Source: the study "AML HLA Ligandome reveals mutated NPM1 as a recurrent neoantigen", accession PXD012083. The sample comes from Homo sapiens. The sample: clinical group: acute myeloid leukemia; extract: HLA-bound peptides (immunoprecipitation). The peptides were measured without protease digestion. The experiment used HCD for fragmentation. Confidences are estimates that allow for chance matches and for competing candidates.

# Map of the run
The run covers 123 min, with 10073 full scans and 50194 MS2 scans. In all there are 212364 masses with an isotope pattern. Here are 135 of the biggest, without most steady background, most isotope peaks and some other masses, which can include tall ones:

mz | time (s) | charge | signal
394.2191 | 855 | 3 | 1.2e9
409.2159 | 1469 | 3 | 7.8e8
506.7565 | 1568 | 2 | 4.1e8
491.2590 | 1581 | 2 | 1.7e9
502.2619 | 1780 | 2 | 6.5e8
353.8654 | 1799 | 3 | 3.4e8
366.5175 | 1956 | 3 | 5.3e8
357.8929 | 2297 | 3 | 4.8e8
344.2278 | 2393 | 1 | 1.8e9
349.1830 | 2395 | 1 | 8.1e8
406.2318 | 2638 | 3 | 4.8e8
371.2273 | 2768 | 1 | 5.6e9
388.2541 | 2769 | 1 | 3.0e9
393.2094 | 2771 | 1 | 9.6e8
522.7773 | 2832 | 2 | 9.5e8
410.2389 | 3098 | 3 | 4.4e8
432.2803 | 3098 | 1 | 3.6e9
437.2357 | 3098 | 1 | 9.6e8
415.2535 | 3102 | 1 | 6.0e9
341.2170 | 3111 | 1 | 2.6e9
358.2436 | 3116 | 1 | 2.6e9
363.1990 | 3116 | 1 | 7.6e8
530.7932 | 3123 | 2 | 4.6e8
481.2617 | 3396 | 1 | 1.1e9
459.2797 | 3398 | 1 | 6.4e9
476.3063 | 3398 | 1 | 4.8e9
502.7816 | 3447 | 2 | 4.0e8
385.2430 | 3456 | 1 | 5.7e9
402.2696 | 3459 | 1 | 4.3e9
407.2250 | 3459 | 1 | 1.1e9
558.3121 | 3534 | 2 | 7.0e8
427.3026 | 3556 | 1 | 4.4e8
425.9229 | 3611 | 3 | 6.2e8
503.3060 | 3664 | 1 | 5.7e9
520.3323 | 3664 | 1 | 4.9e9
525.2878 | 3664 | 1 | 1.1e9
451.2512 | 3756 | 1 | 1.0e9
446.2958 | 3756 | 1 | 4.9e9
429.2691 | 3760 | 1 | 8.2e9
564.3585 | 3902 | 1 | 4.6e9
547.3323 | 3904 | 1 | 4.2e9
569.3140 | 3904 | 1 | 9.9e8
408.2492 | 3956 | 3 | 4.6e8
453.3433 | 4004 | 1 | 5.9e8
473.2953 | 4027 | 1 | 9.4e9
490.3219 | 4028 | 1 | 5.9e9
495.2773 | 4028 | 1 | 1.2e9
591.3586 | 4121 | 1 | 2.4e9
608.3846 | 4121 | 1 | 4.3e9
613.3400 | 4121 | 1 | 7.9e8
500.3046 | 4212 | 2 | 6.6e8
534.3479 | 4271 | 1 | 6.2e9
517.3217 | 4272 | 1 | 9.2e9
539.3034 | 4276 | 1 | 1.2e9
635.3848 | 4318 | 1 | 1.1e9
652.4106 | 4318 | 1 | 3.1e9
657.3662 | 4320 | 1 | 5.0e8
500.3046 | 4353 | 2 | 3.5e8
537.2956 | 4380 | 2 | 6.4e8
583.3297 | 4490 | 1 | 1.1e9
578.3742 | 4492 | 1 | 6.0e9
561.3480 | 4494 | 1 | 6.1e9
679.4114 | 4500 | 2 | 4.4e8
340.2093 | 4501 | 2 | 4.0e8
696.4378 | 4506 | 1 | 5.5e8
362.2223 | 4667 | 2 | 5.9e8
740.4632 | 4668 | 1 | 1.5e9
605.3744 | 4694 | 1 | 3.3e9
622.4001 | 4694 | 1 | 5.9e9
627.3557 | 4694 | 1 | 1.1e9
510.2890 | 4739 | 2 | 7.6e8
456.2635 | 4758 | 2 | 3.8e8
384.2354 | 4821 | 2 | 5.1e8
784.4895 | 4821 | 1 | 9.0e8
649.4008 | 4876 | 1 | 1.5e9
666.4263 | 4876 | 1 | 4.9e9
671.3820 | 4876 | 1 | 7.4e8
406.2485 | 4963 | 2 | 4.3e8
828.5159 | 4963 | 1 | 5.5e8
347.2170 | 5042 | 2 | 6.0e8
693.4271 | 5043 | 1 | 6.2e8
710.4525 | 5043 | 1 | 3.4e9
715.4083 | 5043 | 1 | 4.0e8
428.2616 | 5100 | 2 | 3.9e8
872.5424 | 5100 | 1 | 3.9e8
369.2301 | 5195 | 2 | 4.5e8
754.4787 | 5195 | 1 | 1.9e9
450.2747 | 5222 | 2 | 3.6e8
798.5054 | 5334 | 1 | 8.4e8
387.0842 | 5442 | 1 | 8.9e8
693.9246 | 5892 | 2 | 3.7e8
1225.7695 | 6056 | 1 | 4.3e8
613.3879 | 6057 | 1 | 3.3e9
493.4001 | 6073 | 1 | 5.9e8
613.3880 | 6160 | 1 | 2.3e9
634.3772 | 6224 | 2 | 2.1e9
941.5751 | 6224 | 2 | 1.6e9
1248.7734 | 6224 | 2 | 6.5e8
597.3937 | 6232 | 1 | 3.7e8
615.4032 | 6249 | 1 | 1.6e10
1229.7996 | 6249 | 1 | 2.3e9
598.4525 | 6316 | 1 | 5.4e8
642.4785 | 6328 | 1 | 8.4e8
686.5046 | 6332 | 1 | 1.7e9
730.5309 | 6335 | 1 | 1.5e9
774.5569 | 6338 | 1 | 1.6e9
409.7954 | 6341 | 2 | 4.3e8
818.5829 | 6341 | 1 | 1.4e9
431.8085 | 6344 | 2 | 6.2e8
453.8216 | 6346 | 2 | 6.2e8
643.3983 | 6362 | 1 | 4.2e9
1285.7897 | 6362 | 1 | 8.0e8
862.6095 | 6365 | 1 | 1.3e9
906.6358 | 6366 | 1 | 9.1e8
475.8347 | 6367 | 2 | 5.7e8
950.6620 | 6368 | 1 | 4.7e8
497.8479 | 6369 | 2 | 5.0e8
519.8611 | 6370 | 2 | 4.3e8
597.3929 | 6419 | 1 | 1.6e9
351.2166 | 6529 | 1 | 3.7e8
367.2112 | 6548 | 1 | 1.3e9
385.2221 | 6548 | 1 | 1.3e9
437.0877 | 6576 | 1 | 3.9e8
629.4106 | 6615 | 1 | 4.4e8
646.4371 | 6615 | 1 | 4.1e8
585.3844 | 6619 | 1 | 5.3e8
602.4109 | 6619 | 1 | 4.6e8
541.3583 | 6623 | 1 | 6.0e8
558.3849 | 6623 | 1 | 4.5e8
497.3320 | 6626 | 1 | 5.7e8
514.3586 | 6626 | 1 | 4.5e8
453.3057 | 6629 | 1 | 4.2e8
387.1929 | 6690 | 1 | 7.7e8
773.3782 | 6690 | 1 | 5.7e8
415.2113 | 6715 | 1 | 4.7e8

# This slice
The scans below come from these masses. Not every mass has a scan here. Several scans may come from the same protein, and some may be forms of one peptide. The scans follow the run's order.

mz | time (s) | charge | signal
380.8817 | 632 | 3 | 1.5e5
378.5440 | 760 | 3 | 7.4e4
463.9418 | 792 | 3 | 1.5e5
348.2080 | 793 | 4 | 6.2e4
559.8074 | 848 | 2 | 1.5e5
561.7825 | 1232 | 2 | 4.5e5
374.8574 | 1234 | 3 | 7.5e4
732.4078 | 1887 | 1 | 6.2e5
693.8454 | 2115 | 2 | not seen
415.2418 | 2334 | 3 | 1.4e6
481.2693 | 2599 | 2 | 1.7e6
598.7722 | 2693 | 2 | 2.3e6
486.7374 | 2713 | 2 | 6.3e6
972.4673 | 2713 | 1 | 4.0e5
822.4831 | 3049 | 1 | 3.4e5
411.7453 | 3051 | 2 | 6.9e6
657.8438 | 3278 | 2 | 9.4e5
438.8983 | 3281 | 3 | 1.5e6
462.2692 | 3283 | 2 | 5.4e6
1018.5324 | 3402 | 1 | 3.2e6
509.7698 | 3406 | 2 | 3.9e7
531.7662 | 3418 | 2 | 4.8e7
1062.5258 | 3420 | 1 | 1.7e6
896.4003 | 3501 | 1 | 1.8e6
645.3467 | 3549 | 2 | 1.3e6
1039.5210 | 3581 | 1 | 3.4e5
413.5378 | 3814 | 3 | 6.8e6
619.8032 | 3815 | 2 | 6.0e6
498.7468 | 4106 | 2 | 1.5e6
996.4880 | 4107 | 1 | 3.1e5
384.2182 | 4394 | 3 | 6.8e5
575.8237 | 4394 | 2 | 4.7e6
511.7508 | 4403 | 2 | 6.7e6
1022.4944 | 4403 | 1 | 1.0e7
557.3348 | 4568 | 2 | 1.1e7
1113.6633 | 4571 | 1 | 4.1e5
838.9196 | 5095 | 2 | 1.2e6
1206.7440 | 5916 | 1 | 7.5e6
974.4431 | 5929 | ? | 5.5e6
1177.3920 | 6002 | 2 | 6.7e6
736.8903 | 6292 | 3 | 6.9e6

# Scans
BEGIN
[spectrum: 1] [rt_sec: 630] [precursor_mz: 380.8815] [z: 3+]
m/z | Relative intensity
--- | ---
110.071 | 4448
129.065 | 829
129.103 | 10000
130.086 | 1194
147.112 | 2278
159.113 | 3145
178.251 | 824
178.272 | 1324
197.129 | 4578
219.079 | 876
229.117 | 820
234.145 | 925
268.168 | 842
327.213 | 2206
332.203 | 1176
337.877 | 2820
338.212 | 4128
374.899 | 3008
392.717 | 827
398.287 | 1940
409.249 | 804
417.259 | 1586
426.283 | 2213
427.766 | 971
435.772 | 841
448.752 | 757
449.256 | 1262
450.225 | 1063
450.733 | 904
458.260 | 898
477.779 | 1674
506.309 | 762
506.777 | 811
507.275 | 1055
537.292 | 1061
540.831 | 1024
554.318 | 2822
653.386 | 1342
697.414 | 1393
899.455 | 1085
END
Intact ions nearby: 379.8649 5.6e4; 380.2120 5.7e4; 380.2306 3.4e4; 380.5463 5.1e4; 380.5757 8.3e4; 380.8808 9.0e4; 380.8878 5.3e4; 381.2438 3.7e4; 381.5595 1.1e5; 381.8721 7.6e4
Peak annotations: y1 (147.112), y3 (417.259), y4 (554.318), y5 (653.386), y6^2+ (392.717), y7 (899.455), y8^2+ (506.777), y1-H2O (129.103), y1-NH3 (130.086), y4-NH3 (537.292), Imm-H (110.071)
Ranked matches:
1. KIDMVHRNK [confident]
Protein: FGFR1 oncogene partner 2 (FGFR1OP2, Q9NVK5)

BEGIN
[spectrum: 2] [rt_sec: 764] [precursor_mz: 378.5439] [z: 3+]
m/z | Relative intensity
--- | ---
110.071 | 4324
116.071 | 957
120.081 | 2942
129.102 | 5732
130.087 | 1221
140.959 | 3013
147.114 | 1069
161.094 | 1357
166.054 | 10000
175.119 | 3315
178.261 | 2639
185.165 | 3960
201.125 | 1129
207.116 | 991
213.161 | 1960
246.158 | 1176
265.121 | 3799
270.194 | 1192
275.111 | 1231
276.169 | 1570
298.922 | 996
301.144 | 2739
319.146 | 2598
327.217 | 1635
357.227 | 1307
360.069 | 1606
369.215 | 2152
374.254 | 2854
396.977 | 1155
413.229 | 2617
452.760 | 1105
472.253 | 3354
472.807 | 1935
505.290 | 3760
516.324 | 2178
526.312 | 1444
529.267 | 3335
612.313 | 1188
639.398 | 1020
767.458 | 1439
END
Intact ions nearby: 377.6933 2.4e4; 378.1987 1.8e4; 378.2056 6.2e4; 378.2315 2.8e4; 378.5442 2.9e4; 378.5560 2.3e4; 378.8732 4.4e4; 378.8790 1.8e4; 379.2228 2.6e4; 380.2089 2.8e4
Peak annotations: y1 (175.119), y2 (276.169), y3 (413.229), y3^2+ (207.116), y4 (526.312), y5 (639.398), y6 (767.458), y7^2+ (452.760), Imm-H (110.071)
Ranked matches:
1. TQHQIIHTR [confident]
Protein: Zinc finger protein 519 (ZNF519, Q8TB69)

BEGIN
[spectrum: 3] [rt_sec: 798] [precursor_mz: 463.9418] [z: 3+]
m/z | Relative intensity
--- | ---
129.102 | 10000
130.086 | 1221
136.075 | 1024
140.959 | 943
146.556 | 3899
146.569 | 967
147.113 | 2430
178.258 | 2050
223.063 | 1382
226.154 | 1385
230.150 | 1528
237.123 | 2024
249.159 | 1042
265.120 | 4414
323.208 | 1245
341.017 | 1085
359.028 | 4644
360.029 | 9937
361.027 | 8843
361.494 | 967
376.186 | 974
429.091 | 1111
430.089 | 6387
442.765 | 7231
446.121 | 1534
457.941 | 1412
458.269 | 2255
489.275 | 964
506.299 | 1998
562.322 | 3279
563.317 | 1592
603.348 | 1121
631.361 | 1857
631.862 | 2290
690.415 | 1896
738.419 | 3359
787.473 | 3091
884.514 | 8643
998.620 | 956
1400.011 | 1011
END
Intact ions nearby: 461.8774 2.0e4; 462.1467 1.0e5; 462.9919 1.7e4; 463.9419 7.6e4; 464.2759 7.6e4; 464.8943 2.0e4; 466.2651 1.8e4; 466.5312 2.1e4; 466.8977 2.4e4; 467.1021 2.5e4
Peak annotations: y1 (147.113), y5 (562.322), y6 (690.415), y7 (787.473), y8 (884.514), y8^2+ (442.765), y11^2+ (631.361), b2 (230.150), b4 (506.299), b5 (603.348), y1-H2O (129.102), y1-NH3 (130.086), b3-NH3 (376.186), b4-NH3 (489.275), precursor-H2O^3+ (457.941), precursor-NH3^3+ (458.269), int. PPK (323.208), Imm-Y (136.075), y11^2+ M+1 (631.862)
Ranked matches:
1. KTYIPPKGETKK [confident]
Protein: High mobility group protein B1 (HMGB1, P09429) (or a close relative)

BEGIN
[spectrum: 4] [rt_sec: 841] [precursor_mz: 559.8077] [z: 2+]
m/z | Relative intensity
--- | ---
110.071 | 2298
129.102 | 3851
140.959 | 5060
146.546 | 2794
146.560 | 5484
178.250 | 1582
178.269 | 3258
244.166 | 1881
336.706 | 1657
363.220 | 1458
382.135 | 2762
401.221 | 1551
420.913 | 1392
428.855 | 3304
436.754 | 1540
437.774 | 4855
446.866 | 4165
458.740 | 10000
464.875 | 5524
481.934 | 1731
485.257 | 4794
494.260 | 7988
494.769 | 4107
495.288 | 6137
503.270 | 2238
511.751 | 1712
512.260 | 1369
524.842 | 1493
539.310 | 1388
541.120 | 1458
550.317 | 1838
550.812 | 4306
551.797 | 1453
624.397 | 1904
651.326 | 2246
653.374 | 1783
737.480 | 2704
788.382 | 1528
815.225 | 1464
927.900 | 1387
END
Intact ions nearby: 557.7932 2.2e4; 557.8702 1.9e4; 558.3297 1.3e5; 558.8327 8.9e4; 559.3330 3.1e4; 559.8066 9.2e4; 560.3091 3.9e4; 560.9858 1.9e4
Peak annotations: y5 (624.397), y6 (737.480), y7^2+ (437.774), b3 (382.135), b5 (651.326), b6 (788.382), b7^2+ (458.740), b8^2+ (494.260), b8-H2O^2+ (485.257), Imm-H (110.071)
Ranked matches:
1. DEHLRHKAL [confident]
Protein: Beta-1,3-galactosyl-O-glycosyl-glycoprotein beta-1,6-N-acetylglucosaminyltransferase (GCNT1, Q02742)

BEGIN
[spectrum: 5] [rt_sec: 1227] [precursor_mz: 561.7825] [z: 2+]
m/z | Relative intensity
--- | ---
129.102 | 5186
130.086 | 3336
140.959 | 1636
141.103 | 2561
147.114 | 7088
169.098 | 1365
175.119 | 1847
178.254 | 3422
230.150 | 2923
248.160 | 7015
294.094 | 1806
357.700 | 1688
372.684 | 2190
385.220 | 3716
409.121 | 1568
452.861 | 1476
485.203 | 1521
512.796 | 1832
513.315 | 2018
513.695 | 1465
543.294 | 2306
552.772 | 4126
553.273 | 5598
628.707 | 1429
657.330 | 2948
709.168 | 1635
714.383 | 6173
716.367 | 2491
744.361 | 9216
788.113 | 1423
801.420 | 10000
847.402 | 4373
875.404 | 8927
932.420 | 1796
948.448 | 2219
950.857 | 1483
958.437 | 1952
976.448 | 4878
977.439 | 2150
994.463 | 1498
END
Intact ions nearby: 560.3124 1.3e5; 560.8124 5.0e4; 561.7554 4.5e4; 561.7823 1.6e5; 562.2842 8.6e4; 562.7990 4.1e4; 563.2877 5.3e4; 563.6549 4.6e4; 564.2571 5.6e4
Peak annotations: y1 (147.114), y2 (248.160), b3 (385.220), b6 (657.330), b7 (744.361), b7^2+ (372.684), b8 (875.404), b9 (976.448), y1-H2O (129.102), y1-NH3 (130.086), y2-H2O (230.150), y9-H2O (948.448), b9-H2O (958.437), a7 (716.367), a8 (847.402), precursor-H2O^2+ (552.772), precursor-NH3^2+ (553.273)
Ranked matches:
1. RLDTGNSMTK [confident]
Protein: Centrosomal protein of 41 kDa (CEP41, Q9BYV8)

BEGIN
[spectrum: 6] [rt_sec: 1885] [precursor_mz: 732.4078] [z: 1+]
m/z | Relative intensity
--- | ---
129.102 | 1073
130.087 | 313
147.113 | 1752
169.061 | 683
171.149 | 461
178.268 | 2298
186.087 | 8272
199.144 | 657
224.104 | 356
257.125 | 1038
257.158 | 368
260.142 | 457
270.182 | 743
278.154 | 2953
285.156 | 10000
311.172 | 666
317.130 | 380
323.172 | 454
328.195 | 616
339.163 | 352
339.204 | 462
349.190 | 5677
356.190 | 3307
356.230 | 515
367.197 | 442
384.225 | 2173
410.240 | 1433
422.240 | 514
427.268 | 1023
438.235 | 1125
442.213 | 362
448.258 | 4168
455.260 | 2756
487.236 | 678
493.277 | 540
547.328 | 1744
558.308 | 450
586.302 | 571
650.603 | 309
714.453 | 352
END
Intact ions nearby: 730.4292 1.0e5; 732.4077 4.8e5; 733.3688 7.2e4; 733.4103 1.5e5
Peak annotations: y1 (147.113), y2 (278.154), y3 (349.190), y4 (448.258), y5 (547.328), b2 (186.087), b3 (285.156), b4 (384.225), b5 (455.260), b6 (586.302), y1-H2O (129.102), y2-H2O (260.142), b4-NH3 (367.197), b5-NH3 (438.235), a3 (257.158), a4 (356.230), a5 (427.268), a6 (558.308), int. VV-CO (171.149), int. VV (199.144), int. VVA (270.182)
Ranked matches:
1. GQVVAMK [fairly confident]

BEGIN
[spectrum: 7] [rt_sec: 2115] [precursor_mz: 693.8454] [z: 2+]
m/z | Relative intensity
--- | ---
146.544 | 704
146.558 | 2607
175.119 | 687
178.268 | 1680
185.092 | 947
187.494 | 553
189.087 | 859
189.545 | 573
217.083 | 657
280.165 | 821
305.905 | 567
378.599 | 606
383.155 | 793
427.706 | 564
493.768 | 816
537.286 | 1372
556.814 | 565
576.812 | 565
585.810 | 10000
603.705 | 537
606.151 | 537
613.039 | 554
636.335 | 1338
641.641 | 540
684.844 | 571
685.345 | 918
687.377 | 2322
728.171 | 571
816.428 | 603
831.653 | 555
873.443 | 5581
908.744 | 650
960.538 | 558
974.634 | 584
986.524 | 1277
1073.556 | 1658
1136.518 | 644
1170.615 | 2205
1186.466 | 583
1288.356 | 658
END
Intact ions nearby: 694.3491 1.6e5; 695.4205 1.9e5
Peak annotations: y1 (175.119), y6 (687.377), y7 (816.428), y8 (873.443), y9 (986.524), y9^2+ (493.768), y10 (1073.556), y10^2+ (537.286), y11 (1170.615), y11^2+ (585.810), y12^2+ (636.335), b2 (217.083), y11-H2O^2+ (576.812), b4-H2O (383.155), a2 (189.087), precursor-H2O^2+ (684.844), precursor-NH3^2+ (685.345), int. PS (185.092)
Ranked matches:
1. DTPSLGEGPEKTR [confident]
Protein: Syntaxin-binding protein 2 (STXBP2, Q15833)

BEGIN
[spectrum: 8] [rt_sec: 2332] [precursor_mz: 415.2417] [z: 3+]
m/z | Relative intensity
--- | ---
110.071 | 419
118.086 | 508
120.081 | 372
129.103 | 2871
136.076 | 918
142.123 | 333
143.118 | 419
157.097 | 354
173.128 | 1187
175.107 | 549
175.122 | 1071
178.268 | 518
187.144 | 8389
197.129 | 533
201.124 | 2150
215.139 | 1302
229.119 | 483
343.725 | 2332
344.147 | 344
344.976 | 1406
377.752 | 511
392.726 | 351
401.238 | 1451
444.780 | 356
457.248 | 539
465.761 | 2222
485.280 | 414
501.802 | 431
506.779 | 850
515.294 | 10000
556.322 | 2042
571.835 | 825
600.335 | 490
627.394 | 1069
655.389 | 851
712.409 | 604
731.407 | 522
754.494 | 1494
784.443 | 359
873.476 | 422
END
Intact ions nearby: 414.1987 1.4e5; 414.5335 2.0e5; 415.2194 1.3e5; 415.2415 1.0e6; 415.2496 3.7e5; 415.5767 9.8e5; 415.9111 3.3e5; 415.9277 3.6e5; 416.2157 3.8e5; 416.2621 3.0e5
Peak annotations: y1 (175.122), y5^2+ (343.725), y6^2+ (401.238), y7^2+ (465.761), y8^2+ (515.294), y9^2+ (571.835), b2 (215.139), b8^2+ (457.248), y6-NH3 (784.443), y6-NH3^2+ (392.726), y8-NH3^2+ (506.779), b2-H2O (197.129), a2 (187.144), int. VE-CO (201.124), int. VE (229.119), int. VED (344.147)
Ranked matches:
1. TIVEDINKRR [confident]
Protein: Syntaxin-binding protein 2 (STXBP2, Q15833) (or a close relative)

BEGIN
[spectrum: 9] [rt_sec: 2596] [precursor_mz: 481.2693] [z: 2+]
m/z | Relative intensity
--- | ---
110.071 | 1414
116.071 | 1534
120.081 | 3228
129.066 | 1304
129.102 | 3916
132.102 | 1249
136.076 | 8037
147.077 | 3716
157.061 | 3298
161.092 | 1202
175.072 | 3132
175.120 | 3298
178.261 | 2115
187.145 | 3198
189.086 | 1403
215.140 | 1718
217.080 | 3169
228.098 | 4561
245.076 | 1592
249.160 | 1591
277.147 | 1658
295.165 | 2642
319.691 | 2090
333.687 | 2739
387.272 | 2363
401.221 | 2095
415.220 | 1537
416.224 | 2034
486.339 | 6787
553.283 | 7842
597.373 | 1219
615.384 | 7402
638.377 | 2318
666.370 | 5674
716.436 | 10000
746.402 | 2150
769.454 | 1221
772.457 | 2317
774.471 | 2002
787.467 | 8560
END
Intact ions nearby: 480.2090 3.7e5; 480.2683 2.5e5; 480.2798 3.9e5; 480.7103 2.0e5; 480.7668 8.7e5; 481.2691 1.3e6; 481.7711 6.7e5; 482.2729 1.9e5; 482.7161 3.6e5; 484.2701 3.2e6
Peak annotations: y1 (175.120), y3 (387.272), y4 (486.339), y5 (615.384), y6 (716.436), y7 (787.467), b2 (175.072), y5-H2O (597.373), y7-H2O (769.454), b2-H2O (157.061), b3-H2O (228.098), a2 (147.077)
Ranked matches:
1. SSATEVVLR [confident]
Protein: Bridging integrator 2 (BIN2, Q9UBW5)

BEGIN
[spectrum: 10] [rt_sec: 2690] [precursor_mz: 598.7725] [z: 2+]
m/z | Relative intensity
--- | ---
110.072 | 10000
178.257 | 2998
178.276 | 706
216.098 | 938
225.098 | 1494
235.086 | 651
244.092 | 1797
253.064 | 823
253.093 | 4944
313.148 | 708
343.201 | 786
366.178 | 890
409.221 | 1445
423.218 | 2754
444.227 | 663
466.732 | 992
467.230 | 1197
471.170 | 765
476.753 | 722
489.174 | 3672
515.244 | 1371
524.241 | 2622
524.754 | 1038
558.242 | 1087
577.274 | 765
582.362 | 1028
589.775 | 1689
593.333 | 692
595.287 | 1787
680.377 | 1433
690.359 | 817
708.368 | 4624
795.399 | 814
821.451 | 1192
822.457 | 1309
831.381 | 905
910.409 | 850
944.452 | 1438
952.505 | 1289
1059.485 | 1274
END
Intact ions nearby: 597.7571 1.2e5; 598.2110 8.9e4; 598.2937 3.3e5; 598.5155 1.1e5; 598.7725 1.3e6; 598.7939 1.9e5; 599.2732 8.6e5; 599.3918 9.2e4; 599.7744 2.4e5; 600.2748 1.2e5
Peak annotations: y4 (489.174), y7 (831.381), y8 (944.452), y9 (1059.485), b2 (253.093), b3 (366.178), b4 (467.230), b5 (595.287), b6 (708.368), b7^2+ (423.218), b8^2+ (466.732), b9^2+ (524.241), y4-H2O (471.170), b2-H2O (235.086), b5-H2O (577.274), b6-H2O (690.359), b9-H2O^2+ (515.244), a2 (225.098), a6 (680.377), precursor-H2O^2+ (589.775), Imm-H (110.072)
Ranked matches:
1. HDLTQIHSDM [confident]
Protein: Proteasome activator complex subunit 3 (PSME3, P61289)

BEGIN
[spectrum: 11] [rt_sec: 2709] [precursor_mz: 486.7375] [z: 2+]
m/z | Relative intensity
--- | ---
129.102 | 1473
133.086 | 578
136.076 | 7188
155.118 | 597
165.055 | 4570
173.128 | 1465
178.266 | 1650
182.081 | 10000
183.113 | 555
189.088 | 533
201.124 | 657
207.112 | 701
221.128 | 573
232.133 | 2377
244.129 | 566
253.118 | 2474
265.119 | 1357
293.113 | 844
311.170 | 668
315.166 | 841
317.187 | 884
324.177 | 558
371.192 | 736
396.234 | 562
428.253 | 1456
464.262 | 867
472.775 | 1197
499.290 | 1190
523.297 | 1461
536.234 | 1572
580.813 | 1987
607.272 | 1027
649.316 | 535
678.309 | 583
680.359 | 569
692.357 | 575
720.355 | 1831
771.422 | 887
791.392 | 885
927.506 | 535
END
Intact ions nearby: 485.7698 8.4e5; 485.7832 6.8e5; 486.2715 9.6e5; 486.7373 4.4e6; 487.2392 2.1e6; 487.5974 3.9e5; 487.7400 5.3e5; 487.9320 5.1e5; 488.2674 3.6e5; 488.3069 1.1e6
Peak annotations: y1 (182.081), y2 (253.118), y6 (680.359), b2 (293.113), b4 (536.234), b5 (649.316), b6 (720.355), b7 (791.392), a2 (265.119), a6 (692.357), int. KD (244.129), int. DIAA (371.192), int. KDIA (428.253), Imm-Y (136.076)
Ranked matches:
1. YEKDIAAY [confident]
Protein: High mobility group protein B1 (HMGB1, P09429) (or a close relative)

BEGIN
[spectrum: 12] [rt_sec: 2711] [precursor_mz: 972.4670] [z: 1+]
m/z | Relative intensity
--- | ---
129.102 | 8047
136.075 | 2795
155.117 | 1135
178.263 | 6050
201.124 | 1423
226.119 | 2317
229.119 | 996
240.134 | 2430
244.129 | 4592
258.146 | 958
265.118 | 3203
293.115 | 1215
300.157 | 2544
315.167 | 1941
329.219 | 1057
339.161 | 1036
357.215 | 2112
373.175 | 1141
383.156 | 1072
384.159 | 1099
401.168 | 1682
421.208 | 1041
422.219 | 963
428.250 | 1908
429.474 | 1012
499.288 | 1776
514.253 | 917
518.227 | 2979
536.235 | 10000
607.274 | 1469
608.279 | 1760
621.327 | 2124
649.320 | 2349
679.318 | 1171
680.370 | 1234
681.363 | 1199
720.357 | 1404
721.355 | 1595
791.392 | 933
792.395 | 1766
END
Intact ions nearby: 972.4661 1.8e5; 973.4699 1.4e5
The same neutral mass as scan 11, at another charge and at about the same time. The peaks in common include that scan's b2, b4, b5, b6, b7 and y6.
Peak annotations: y6 (680.370), b2 (293.115), b3 (421.208), b4 (536.235), b5 (649.320), b6 (720.357), b7 (791.392), b4-H2O (518.227), a2 (265.118), a5 (621.327), int. DIA (300.157), int. KDI (357.215), int. EKD (373.175), int. KDIA (428.250), Imm-Y (136.075)
Ranked matches:
1. YEKDIAAY [confident]
Protein: High mobility group protein B1 (HMGB1, P09429) (or a close relative)

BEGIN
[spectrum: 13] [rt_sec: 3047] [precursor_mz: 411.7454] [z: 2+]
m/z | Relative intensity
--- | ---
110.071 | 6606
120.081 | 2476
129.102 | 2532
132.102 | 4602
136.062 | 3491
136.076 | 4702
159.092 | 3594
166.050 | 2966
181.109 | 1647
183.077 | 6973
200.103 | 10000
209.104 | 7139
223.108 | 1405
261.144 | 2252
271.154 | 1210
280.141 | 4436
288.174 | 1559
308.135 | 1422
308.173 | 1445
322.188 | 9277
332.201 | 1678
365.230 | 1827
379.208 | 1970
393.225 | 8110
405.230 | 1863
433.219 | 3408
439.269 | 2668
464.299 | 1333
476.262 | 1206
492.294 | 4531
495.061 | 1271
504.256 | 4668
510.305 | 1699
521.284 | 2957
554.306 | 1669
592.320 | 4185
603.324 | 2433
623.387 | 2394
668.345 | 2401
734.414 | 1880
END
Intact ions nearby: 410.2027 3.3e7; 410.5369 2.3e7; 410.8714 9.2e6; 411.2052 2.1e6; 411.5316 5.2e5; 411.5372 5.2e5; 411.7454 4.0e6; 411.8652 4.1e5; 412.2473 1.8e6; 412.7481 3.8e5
Peak annotations: y1 (132.102), y4 (439.269), y5 (510.305), y6 (623.387), b2 (200.103), b5 (521.284), b5^2+ (261.144), b6 (592.320), y7-NH3 (734.414), b2-NH3 (183.077), b5-NH3 (504.256), int. AHA (280.141), int. HAV (308.173), int. LAH (322.188), int. AHAV (379.208), int. LAHA (393.225), Imm-H (110.071)
Ranked matches:
1. AQLAHAVL [confident]
Protein: Syntaxin-binding protein 2 (STXBP2, Q15833)

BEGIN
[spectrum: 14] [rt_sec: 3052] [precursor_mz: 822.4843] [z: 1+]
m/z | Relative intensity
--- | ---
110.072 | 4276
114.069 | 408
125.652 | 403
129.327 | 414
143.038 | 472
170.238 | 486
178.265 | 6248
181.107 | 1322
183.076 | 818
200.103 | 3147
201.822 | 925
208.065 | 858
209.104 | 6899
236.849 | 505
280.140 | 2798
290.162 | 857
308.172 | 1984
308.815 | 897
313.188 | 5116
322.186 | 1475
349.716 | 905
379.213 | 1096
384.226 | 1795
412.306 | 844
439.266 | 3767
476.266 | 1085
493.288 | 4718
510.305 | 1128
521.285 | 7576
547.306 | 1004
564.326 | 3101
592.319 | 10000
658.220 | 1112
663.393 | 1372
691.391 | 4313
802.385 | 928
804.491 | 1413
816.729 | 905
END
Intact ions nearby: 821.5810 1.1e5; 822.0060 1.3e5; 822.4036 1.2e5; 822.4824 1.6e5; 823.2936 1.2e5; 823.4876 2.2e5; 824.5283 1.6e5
Same neutral mass as scan 13, in a different charge state and at about the same time. Recurring here: that scan's b2, b5, b6, y4 and y5.
Peak annotations: y4 (439.266), y5 (510.305), b2 (200.103), b3 (313.188), b4 (384.226), b5 (521.285), b6 (592.319), b7 (691.391), a5 (493.288), a6 (564.326), a7 (663.393), int. AH-CO (181.107), int. AH (209.104), int. AHA (280.140), int. HAV (308.172), int. LAH (322.186), Imm-H (110.072)
Ranked matches:
1. AQLAHAVL [confident]
Protein: Syntaxin-binding protein 2 (STXBP2, Q15833)

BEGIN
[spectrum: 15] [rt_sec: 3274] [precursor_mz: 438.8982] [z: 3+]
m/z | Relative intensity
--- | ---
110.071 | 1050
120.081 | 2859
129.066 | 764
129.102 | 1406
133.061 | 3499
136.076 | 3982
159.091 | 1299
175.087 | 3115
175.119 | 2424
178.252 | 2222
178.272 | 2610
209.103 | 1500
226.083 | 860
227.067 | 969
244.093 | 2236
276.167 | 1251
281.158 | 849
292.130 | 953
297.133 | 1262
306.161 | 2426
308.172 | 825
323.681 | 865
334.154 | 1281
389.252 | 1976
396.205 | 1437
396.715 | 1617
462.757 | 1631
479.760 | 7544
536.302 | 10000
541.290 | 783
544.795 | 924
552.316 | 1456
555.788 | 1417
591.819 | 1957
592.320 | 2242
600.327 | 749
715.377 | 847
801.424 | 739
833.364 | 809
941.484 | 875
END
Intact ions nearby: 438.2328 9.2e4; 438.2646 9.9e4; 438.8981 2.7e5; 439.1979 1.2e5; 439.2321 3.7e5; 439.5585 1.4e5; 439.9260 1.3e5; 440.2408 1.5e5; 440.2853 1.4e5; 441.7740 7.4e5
Peak annotations: y1 (175.119), y2 (276.167), y3 (389.252), y4 (552.316), y5 (715.377), y7^2+ (479.760), y8^2+ (536.302), y9^2+ (600.327), b2 (244.093), y7-NH3 (941.484), y9-NH3^2+ (591.819), b2-H2O (226.083), b2-NH3 (227.067), Imm-Y (136.076), y9-NH3^2+ M+1 (592.320)
Ranked matches:
1. DQISRYYITR [confident]
Protein: Proteasome activator complex subunit 3 (PSME3, P61289)

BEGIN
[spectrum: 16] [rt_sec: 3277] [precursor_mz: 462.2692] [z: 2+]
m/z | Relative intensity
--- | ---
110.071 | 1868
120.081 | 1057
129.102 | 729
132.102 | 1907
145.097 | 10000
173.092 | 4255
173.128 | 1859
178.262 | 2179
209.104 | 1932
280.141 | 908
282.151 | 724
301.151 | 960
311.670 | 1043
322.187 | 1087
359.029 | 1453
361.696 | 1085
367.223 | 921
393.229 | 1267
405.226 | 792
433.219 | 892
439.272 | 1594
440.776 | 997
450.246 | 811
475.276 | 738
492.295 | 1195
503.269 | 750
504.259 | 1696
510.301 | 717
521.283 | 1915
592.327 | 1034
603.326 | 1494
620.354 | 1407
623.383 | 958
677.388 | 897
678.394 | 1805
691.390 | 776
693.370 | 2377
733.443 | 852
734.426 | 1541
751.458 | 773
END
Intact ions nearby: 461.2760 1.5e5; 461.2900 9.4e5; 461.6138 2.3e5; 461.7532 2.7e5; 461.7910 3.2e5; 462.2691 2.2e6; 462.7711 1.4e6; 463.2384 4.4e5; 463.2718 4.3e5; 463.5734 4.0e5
Relative to scan 14, the neutral mass is about 101.05 Da heavier. Recurring here: that scan's y4 and y5. Shifted by that mass: that scan's b2 to 301.151 (b3 here), b6 to 693.370 (b7 here).
Peak annotations: y1 (132.102), y4 (439.272), y5 (510.301), y6 (623.383), y7 (751.458), b2 (173.092), b3 (301.151), b6^2+ (311.670), b7 (693.370), y7-NH3 (734.426), a2 (145.097), int. AH (209.104), int. AHA (280.141), int. LAH (322.187), int. QLAH (450.246), Imm-H (110.071)
Ranked matches:
1. TAQLAHAVL [confident]
Protein: Syntaxin-binding protein 2 (STXBP2, Q15833)

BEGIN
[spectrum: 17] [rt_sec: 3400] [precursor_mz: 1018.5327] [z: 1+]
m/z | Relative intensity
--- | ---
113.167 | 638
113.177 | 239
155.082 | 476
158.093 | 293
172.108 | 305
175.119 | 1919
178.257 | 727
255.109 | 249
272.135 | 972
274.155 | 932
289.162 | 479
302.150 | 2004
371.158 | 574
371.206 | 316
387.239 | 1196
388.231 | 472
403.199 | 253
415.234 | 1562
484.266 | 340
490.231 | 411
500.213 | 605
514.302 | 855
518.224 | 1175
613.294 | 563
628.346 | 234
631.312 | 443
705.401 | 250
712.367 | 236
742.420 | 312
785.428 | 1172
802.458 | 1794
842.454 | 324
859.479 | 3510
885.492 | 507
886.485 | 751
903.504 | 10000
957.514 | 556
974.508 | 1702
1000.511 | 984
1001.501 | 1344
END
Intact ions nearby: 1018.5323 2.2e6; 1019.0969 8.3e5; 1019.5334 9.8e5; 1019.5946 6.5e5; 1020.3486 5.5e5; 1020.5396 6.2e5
Peak annotations: y1 (175.119), y2 (289.162), y3 (388.231), y6 (705.401), y7 (802.458), y8 (903.504), b4 (371.158), b5 (518.224), b6 (631.312), y7-NH3 (785.428), y8-H2O (885.492), y8-NH3 (886.485), b5-H2O (500.213), b6-H2O (613.294), b7-H2O (712.367), a5 (490.231), precursor-NH3 (1001.501), int. PG (155.082), int. PGF (302.150), int. TPGF (403.199), int. PGFI (415.234), int. PGFIV (514.302), int. PGFIVN (628.346)
Ranked matches:
1. DTPGFIVNR [confident]
Protein: Hydroxyacyl-coenzyme A dehydrogenase, mitochondrial (HADH, Q16836)

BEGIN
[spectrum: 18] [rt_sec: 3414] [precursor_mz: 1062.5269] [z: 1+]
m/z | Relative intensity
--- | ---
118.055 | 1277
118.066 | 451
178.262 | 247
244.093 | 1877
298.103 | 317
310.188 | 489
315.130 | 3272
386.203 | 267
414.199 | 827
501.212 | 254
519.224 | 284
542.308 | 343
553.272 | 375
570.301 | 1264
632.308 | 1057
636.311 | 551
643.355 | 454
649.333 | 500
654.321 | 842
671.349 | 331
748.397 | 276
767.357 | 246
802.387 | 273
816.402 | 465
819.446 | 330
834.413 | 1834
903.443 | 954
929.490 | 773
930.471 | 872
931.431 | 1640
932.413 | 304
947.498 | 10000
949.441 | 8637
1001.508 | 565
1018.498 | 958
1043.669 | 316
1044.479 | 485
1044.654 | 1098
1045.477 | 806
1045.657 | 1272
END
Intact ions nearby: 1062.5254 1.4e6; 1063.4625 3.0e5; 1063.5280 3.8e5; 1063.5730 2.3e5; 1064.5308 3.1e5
Peak annotations: y5 (649.333), y6 (748.397), y7 (819.446), y8 (947.498), b2 (244.093), b3 (315.130), b4 (414.199), b5 (570.301), b6 (671.349), b7 (802.387), b8 (931.431), y5-NH3 (632.308), y8-H2O (929.490), y8-NH3 (930.471), b5-NH3 (553.272), b6-NH3 (654.321), a4 (386.203), a5 (542.308), a6 (643.355)
Ranked matches:
1. DQAVRTMEI [confident]
Protein: Bridging integrator 2 (BIN2, Q9UBW5)

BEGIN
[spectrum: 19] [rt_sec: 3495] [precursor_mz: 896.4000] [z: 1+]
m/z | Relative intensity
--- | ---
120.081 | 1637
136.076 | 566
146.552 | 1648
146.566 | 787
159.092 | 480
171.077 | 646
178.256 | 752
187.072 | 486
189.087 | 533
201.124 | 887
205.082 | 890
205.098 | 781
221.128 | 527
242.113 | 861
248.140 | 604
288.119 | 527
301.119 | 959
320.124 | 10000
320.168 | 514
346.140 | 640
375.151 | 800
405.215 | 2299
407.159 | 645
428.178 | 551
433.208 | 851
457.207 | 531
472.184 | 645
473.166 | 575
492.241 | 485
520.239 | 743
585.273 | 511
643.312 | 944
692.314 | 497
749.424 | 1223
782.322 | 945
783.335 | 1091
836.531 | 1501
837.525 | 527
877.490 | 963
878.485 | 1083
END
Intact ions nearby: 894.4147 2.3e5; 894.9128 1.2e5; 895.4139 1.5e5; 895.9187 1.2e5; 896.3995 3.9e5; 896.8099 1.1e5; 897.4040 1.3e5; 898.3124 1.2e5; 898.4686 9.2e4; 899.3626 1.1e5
Peak annotations: y2 (205.082), b2 (205.098), b3 (320.124), b4 (433.208), b5 (520.239), y2-H2O (187.072), a4 (405.215), a5 (492.241), int. TAD (288.119), int. STAD (375.151), Imm-F (120.081)
Ranked matches:
1. FGDLSTADA [confident]
Protein: Hemoglobin subunit beta (HBB, P02070, Bos taurus) (or a close relative), a common contaminant

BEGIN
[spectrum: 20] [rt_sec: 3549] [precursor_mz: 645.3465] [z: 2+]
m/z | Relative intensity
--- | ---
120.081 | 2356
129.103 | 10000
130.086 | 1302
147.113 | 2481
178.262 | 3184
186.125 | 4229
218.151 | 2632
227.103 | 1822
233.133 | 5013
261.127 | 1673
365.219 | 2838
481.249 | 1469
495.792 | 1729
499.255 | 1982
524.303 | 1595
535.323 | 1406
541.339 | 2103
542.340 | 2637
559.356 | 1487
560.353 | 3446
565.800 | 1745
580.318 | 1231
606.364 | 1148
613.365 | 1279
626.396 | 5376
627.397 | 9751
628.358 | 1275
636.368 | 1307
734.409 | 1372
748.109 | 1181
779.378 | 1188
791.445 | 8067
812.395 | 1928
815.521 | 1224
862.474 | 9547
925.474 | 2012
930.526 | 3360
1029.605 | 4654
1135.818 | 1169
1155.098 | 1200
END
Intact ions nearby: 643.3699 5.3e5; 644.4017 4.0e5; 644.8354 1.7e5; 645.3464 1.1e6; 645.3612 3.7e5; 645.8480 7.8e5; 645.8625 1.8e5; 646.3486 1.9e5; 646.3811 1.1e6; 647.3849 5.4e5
Peak annotations: y1 (147.113), y2 (218.151), y3 (365.219), y5 (535.323), y6 (606.364), y8 (734.409), y9 (791.445), y10 (862.474), y11^2+ (495.792), y12^2+ (524.303), b5 (499.255), b10 (812.395), b11 (925.474), y1-H2O (129.103), y1-NH3 (130.086), y13-NH3^2+ (580.318), b5-H2O (481.249), Imm-F (120.081)
Ranked matches:
1. (+42.01)-AEGKAGGAAGLFAK [confident]
Protein: Bridging integrator 2 (BIN2, Q9UBW5)

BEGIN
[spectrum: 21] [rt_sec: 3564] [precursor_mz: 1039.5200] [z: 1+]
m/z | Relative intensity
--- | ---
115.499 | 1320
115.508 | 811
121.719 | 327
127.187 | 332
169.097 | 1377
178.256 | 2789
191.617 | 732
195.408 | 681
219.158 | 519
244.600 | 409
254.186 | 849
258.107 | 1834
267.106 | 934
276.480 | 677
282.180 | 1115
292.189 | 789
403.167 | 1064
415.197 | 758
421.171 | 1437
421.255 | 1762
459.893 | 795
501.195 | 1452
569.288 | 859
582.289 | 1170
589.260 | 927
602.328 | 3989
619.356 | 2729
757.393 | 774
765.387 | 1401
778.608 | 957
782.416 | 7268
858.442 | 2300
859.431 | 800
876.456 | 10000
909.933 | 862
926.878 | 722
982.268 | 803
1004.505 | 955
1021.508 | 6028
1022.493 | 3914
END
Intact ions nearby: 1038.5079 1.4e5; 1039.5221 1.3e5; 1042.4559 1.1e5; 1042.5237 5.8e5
Peak annotations: y5 (619.356), y6 (782.416), b2 (258.107), b3 (421.171), b5 (589.260), b7 (858.442), y5-NH3 (602.328), y6-NH3 (765.387), b4-NH3 (501.195), precursor-H2O (1021.508), precursor-NH3 (1022.493), int. PA (169.097), int. PAI (282.180)
Ranked matches:
1. QEYPAIRY [confident]
Protein: Syntaxin-binding protein 2 (STXBP2, Q15833)

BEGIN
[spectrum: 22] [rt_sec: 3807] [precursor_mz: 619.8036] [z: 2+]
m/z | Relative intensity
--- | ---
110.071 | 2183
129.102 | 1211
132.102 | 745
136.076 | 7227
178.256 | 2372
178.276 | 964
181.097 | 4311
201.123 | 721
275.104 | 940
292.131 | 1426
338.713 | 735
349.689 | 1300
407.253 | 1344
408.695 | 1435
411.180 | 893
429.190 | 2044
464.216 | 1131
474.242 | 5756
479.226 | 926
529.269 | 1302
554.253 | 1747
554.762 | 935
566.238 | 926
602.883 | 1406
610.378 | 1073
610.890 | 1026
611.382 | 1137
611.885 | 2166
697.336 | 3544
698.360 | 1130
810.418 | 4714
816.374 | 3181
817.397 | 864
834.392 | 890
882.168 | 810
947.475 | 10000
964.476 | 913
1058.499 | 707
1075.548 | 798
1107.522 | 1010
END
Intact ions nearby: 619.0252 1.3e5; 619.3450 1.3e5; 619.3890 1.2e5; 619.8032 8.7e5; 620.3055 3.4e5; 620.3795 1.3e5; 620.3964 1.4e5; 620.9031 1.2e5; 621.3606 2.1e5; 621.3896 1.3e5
Peak annotations: y1 (132.102), y5 (697.336), y6 (810.418), y7 (947.475), y7^2+ (474.242), y8 (1075.548), b2 (292.131), b3 (429.190), b5 (698.360), b5^2+ (349.689), b8 (1107.522), b8^2+ (554.253), y8-NH3 (1058.499), y8-H2O^2+ (529.269), b2-NH3 (275.104), b3-H2O (411.180), int. HIR (407.253), int. RMYD (566.238), Imm-H (110.071), Imm-Y (136.076)
Ranked matches:
1. YQHIRMYDL [confident]
Protein: Target of rapamycin complex subunit LST8 (MLST8, Q9BVC4)

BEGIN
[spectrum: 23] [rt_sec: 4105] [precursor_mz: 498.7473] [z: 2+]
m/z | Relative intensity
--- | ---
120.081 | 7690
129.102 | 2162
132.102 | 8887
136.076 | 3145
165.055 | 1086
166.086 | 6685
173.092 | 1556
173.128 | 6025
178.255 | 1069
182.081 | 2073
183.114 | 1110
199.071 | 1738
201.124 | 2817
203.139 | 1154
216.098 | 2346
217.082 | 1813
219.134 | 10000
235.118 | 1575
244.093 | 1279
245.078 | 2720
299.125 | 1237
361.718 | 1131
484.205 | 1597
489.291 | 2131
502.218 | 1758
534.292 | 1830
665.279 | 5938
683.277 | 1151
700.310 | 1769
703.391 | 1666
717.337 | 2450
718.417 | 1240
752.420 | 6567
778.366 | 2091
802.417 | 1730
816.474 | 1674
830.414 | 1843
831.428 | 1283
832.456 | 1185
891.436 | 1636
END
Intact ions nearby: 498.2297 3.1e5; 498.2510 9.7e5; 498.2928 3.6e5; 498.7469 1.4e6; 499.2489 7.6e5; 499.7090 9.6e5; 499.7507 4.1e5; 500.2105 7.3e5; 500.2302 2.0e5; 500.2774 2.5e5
Peak annotations: y1 (132.102), y2 (219.134), y6 (752.420), b2 (245.078), b4 (502.218), b5 (665.279), b6 (778.366), y2-H2O (201.124), b4-H2O (484.205), a2 (217.082), int. KEYI (534.292), Imm-Y (136.076)
Ranked matches:
1. DEKEYISL [confident]
Protein: Proteasome activator complex subunit 3 (PSME3, P61289)

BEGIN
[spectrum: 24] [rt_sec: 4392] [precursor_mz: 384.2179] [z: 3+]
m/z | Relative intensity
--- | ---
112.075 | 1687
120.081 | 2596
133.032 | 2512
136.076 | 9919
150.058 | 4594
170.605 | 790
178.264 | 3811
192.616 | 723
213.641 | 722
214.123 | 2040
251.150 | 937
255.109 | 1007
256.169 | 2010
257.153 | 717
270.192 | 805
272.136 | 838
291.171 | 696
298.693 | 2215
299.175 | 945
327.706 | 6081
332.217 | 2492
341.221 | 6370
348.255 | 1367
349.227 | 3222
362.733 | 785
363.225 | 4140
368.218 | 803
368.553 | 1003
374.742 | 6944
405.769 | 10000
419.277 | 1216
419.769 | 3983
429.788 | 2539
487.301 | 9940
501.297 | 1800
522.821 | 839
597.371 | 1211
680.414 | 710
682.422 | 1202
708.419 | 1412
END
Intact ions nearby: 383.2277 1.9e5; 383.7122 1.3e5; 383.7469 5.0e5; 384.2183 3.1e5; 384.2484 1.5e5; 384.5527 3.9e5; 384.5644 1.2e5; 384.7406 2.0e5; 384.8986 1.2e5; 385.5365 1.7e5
Peak annotations: y1 (150.058), b2 (272.136), b5^2+ (327.706), b6^2+ (363.225), b7^2+ (419.769), b8^2+ (501.297), b2-NH3 (255.109), b6-NH3 (708.419), Imm-Y (136.076)
Ranked matches:
1. DRLLRAIYM [confident]
Protein: Beta-1,3-galactosyl-O-glycosyl-glycoprotein beta-1,6-N-acetylglucosaminyltransferase (GCNT1, Q02742)

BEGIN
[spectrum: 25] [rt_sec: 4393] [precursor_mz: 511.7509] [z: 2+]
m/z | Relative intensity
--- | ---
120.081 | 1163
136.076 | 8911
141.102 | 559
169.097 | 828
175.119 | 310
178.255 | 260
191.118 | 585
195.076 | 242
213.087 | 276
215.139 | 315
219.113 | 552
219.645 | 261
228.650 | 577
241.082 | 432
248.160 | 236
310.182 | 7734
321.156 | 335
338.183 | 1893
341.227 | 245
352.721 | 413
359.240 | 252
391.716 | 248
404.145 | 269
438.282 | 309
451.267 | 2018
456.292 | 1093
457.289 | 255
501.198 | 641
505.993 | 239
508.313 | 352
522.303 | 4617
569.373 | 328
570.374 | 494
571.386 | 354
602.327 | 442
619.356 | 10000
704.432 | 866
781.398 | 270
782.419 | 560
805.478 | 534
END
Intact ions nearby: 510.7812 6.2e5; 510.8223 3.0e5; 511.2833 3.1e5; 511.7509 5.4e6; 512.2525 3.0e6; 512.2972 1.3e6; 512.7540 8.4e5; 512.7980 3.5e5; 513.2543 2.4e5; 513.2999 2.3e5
Compared with scan 21, this peptide measures about 17.03 Da lighter. Shared peaks include scan 21's y5 and y6. Moved by the same mass: that scan's b2 to 241.082, b3 to 404.145.
Peak annotations: y2 (338.183), y3 (451.267), y4 (522.303), y5 (619.356), y5^2+ (310.182), y6 (782.419), y6^2+ (391.716), b2 (241.082), b3 (404.145), b4 (501.198), y2-NH3 (321.156), y5-NH3 (602.327), a2 (213.087), int. PA-CO (141.102), int. PA (169.097), int. AIR (341.227), int. PAIR (438.282), Imm-Y (136.076)
Ranked matches:
1. (-17.03)-QEYPAIRY [confident]
Protein: Syntaxin-binding protein 2 (STXBP2, Q15833)

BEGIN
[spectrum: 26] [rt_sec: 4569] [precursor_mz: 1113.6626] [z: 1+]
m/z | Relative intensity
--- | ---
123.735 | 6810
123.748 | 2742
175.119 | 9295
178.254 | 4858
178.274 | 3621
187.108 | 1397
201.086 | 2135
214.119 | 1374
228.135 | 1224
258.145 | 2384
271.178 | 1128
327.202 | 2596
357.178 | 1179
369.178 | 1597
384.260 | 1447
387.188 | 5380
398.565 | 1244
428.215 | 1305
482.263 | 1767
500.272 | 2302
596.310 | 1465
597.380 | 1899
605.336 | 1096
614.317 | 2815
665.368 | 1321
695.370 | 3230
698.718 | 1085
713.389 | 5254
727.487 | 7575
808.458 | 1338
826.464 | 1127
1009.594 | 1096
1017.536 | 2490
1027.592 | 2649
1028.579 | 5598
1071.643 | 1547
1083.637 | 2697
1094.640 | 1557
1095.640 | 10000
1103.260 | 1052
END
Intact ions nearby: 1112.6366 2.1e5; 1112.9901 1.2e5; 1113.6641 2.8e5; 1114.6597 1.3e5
Peak annotations: y1 (175.119), y6 (727.487), b2 (187.108), b3 (258.145), b4 (387.188), b5 (500.272), b6 (614.317), b7 (713.389), b8 (826.464), y5-NH3 (597.380), b5-H2O (482.263), b6-H2O (596.310), b7-H2O (695.370), b8-H2O (808.458), int. AE (201.086), int. NV (214.119), int. IN (228.135), int. INV (327.202), int. EIN (357.178), int. AEIN (428.215)
Ranked matches:
1. SVAEINVLIR [confident]
Protein: Zinc finger and BTB domain-containing protein 12 (ZBTB12, Q9Y330)

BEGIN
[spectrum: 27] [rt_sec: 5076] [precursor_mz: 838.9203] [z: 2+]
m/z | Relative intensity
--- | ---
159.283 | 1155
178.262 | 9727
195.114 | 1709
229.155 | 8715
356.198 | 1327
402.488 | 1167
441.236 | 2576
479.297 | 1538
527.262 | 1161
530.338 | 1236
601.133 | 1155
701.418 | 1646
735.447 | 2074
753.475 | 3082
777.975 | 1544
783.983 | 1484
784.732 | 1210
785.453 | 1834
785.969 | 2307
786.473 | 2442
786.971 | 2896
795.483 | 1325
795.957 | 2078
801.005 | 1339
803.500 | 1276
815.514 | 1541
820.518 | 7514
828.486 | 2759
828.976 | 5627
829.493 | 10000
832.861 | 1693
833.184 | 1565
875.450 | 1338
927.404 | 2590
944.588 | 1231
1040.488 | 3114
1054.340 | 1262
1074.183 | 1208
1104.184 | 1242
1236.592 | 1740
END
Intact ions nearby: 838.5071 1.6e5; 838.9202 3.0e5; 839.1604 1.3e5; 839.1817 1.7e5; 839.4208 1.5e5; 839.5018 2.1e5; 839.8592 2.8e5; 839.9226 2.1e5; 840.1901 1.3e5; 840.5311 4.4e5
Peak annotations: y2 (229.155), y4 (441.236), b8 (927.404), b9 (1040.488)
Ranked matches:
1. TQIHSDMNLPVPDPI [fairly confident]
Protein: Proteasome activator complex subunit 3 (PSME3, P61289)

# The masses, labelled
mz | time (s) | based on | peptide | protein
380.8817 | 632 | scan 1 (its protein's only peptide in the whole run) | KIDMVHRNK | FGFR1OP2 (rests on one peptide)
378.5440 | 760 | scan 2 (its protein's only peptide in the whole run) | TQHQIIHTR | ZNF519 (rests on one peptide)
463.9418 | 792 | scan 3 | KTYIPPKGETKK | HMGB1 (or a close relative)
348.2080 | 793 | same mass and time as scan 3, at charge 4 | KTYIPPKGETKK | HMGB1 (or a close relative)
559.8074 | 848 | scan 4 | DEHLRHKAL | GCNT1
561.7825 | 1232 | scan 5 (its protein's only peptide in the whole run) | RLDTGNSMTK | CEP41 (rests on one peptide)
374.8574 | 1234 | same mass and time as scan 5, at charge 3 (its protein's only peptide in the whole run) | RLDTGNSMTK | CEP41 (rests on one peptide)
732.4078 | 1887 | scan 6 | GQVVAMK | -
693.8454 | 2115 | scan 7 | DTPSLGEGPEKTR | STXBP2
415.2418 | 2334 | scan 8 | TIVEDINKRR | STXBP2 (or a close relative)
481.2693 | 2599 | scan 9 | SSATEVVLR | BIN2
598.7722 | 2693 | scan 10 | HDLTQIHSDM | PSME3
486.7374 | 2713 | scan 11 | YEKDIAAY | HMGB1 (or a close relative)
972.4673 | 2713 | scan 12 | YEKDIAAY | HMGB1 (or a close relative)
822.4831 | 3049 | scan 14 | AQLAHAVL | STXBP2
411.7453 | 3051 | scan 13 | AQLAHAVL | STXBP2
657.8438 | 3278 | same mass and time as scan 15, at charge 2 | DQISRYYITR | PSME3
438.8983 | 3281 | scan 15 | DQISRYYITR | PSME3
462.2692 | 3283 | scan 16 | TAQLAHAVL | STXBP2
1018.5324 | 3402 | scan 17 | DTPGFIVNR | HADH
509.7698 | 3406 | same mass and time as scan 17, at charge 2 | DTPGFIVNR | HADH
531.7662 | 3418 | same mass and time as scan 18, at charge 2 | DQAVRTMEI | BIN2
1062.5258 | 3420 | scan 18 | DQAVRTMEI | BIN2
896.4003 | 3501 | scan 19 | FGDLSTADA | HBB of Bos taurus (or a close relative), a contaminant
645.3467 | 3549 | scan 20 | (+42.01)-AEGKAGGAAGLFAK | BIN2
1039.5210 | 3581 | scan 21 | QEYPAIRY | STXBP2
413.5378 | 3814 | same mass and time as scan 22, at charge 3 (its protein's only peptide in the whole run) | YQHIRMYDL | MLST8 (rests on one peptide)
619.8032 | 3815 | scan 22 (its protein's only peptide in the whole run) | YQHIRMYDL | MLST8 (rests on one peptide)
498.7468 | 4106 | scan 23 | DEKEYISL | PSME3
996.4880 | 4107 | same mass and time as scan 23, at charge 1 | DEKEYISL | PSME3
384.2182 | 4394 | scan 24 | DRLLRAIYM | GCNT1
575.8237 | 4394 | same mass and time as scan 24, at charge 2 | DRLLRAIYM | GCNT1
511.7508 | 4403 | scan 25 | (-17.03)-QEYPAIRY | STXBP2
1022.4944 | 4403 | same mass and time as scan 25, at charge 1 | (-17.03)-QEYPAIRY | STXBP2
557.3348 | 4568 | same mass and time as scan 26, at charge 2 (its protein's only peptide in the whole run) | SVAEINVLIR | ZBTB12 (rests on one peptide)
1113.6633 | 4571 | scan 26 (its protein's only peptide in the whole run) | SVAEINVLIR | ZBTB12 (rests on one peptide)
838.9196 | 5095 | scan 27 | TQIHSDMNLPVPDPI | PSME3
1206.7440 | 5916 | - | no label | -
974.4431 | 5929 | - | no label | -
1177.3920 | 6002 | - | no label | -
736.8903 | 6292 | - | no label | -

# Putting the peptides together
- Scans 3, 11 and 12: 2 peptides of High mobility group protein B1 (HMGB1, P09429). These scans cover residues 76-87 and 155-162 of its 215 residues. Each could also come from a close relative.
- Scans 4 and 24: 2 peptides of Beta-1,3-galactosyl-O-glycosyl-glycoprotein beta-1,6-N-acetylglucosaminyltransferase (GCNT1, Q02742). These scans cover residues 137-145 and 415-423 of its 428 residues.
- Scans 7, 8, 13, 14, 16, 21 and 25: 5 peptides of Syntaxin-binding protein 2 (STXBP2, Q15833). These scans cover residues 56-65, 184-191, 198-206 and 215-227 of its 593 residues. 1 of the peptides could also come from a close relative.
- Scans 9, 18 and 20: 3 peptides of Bridging integrator 2 (BIN2, Q9UBW5). These scans cover residues 2-15, 119-127 and 382-390 of its 565 residues.
- Scans 10, 15, 23 and 27: 4 peptides of Proteasome activator complex subunit 3 (PSME3, P61289). These scans cover residues 53-70, 177-186 and 210-217 of its 254 residues.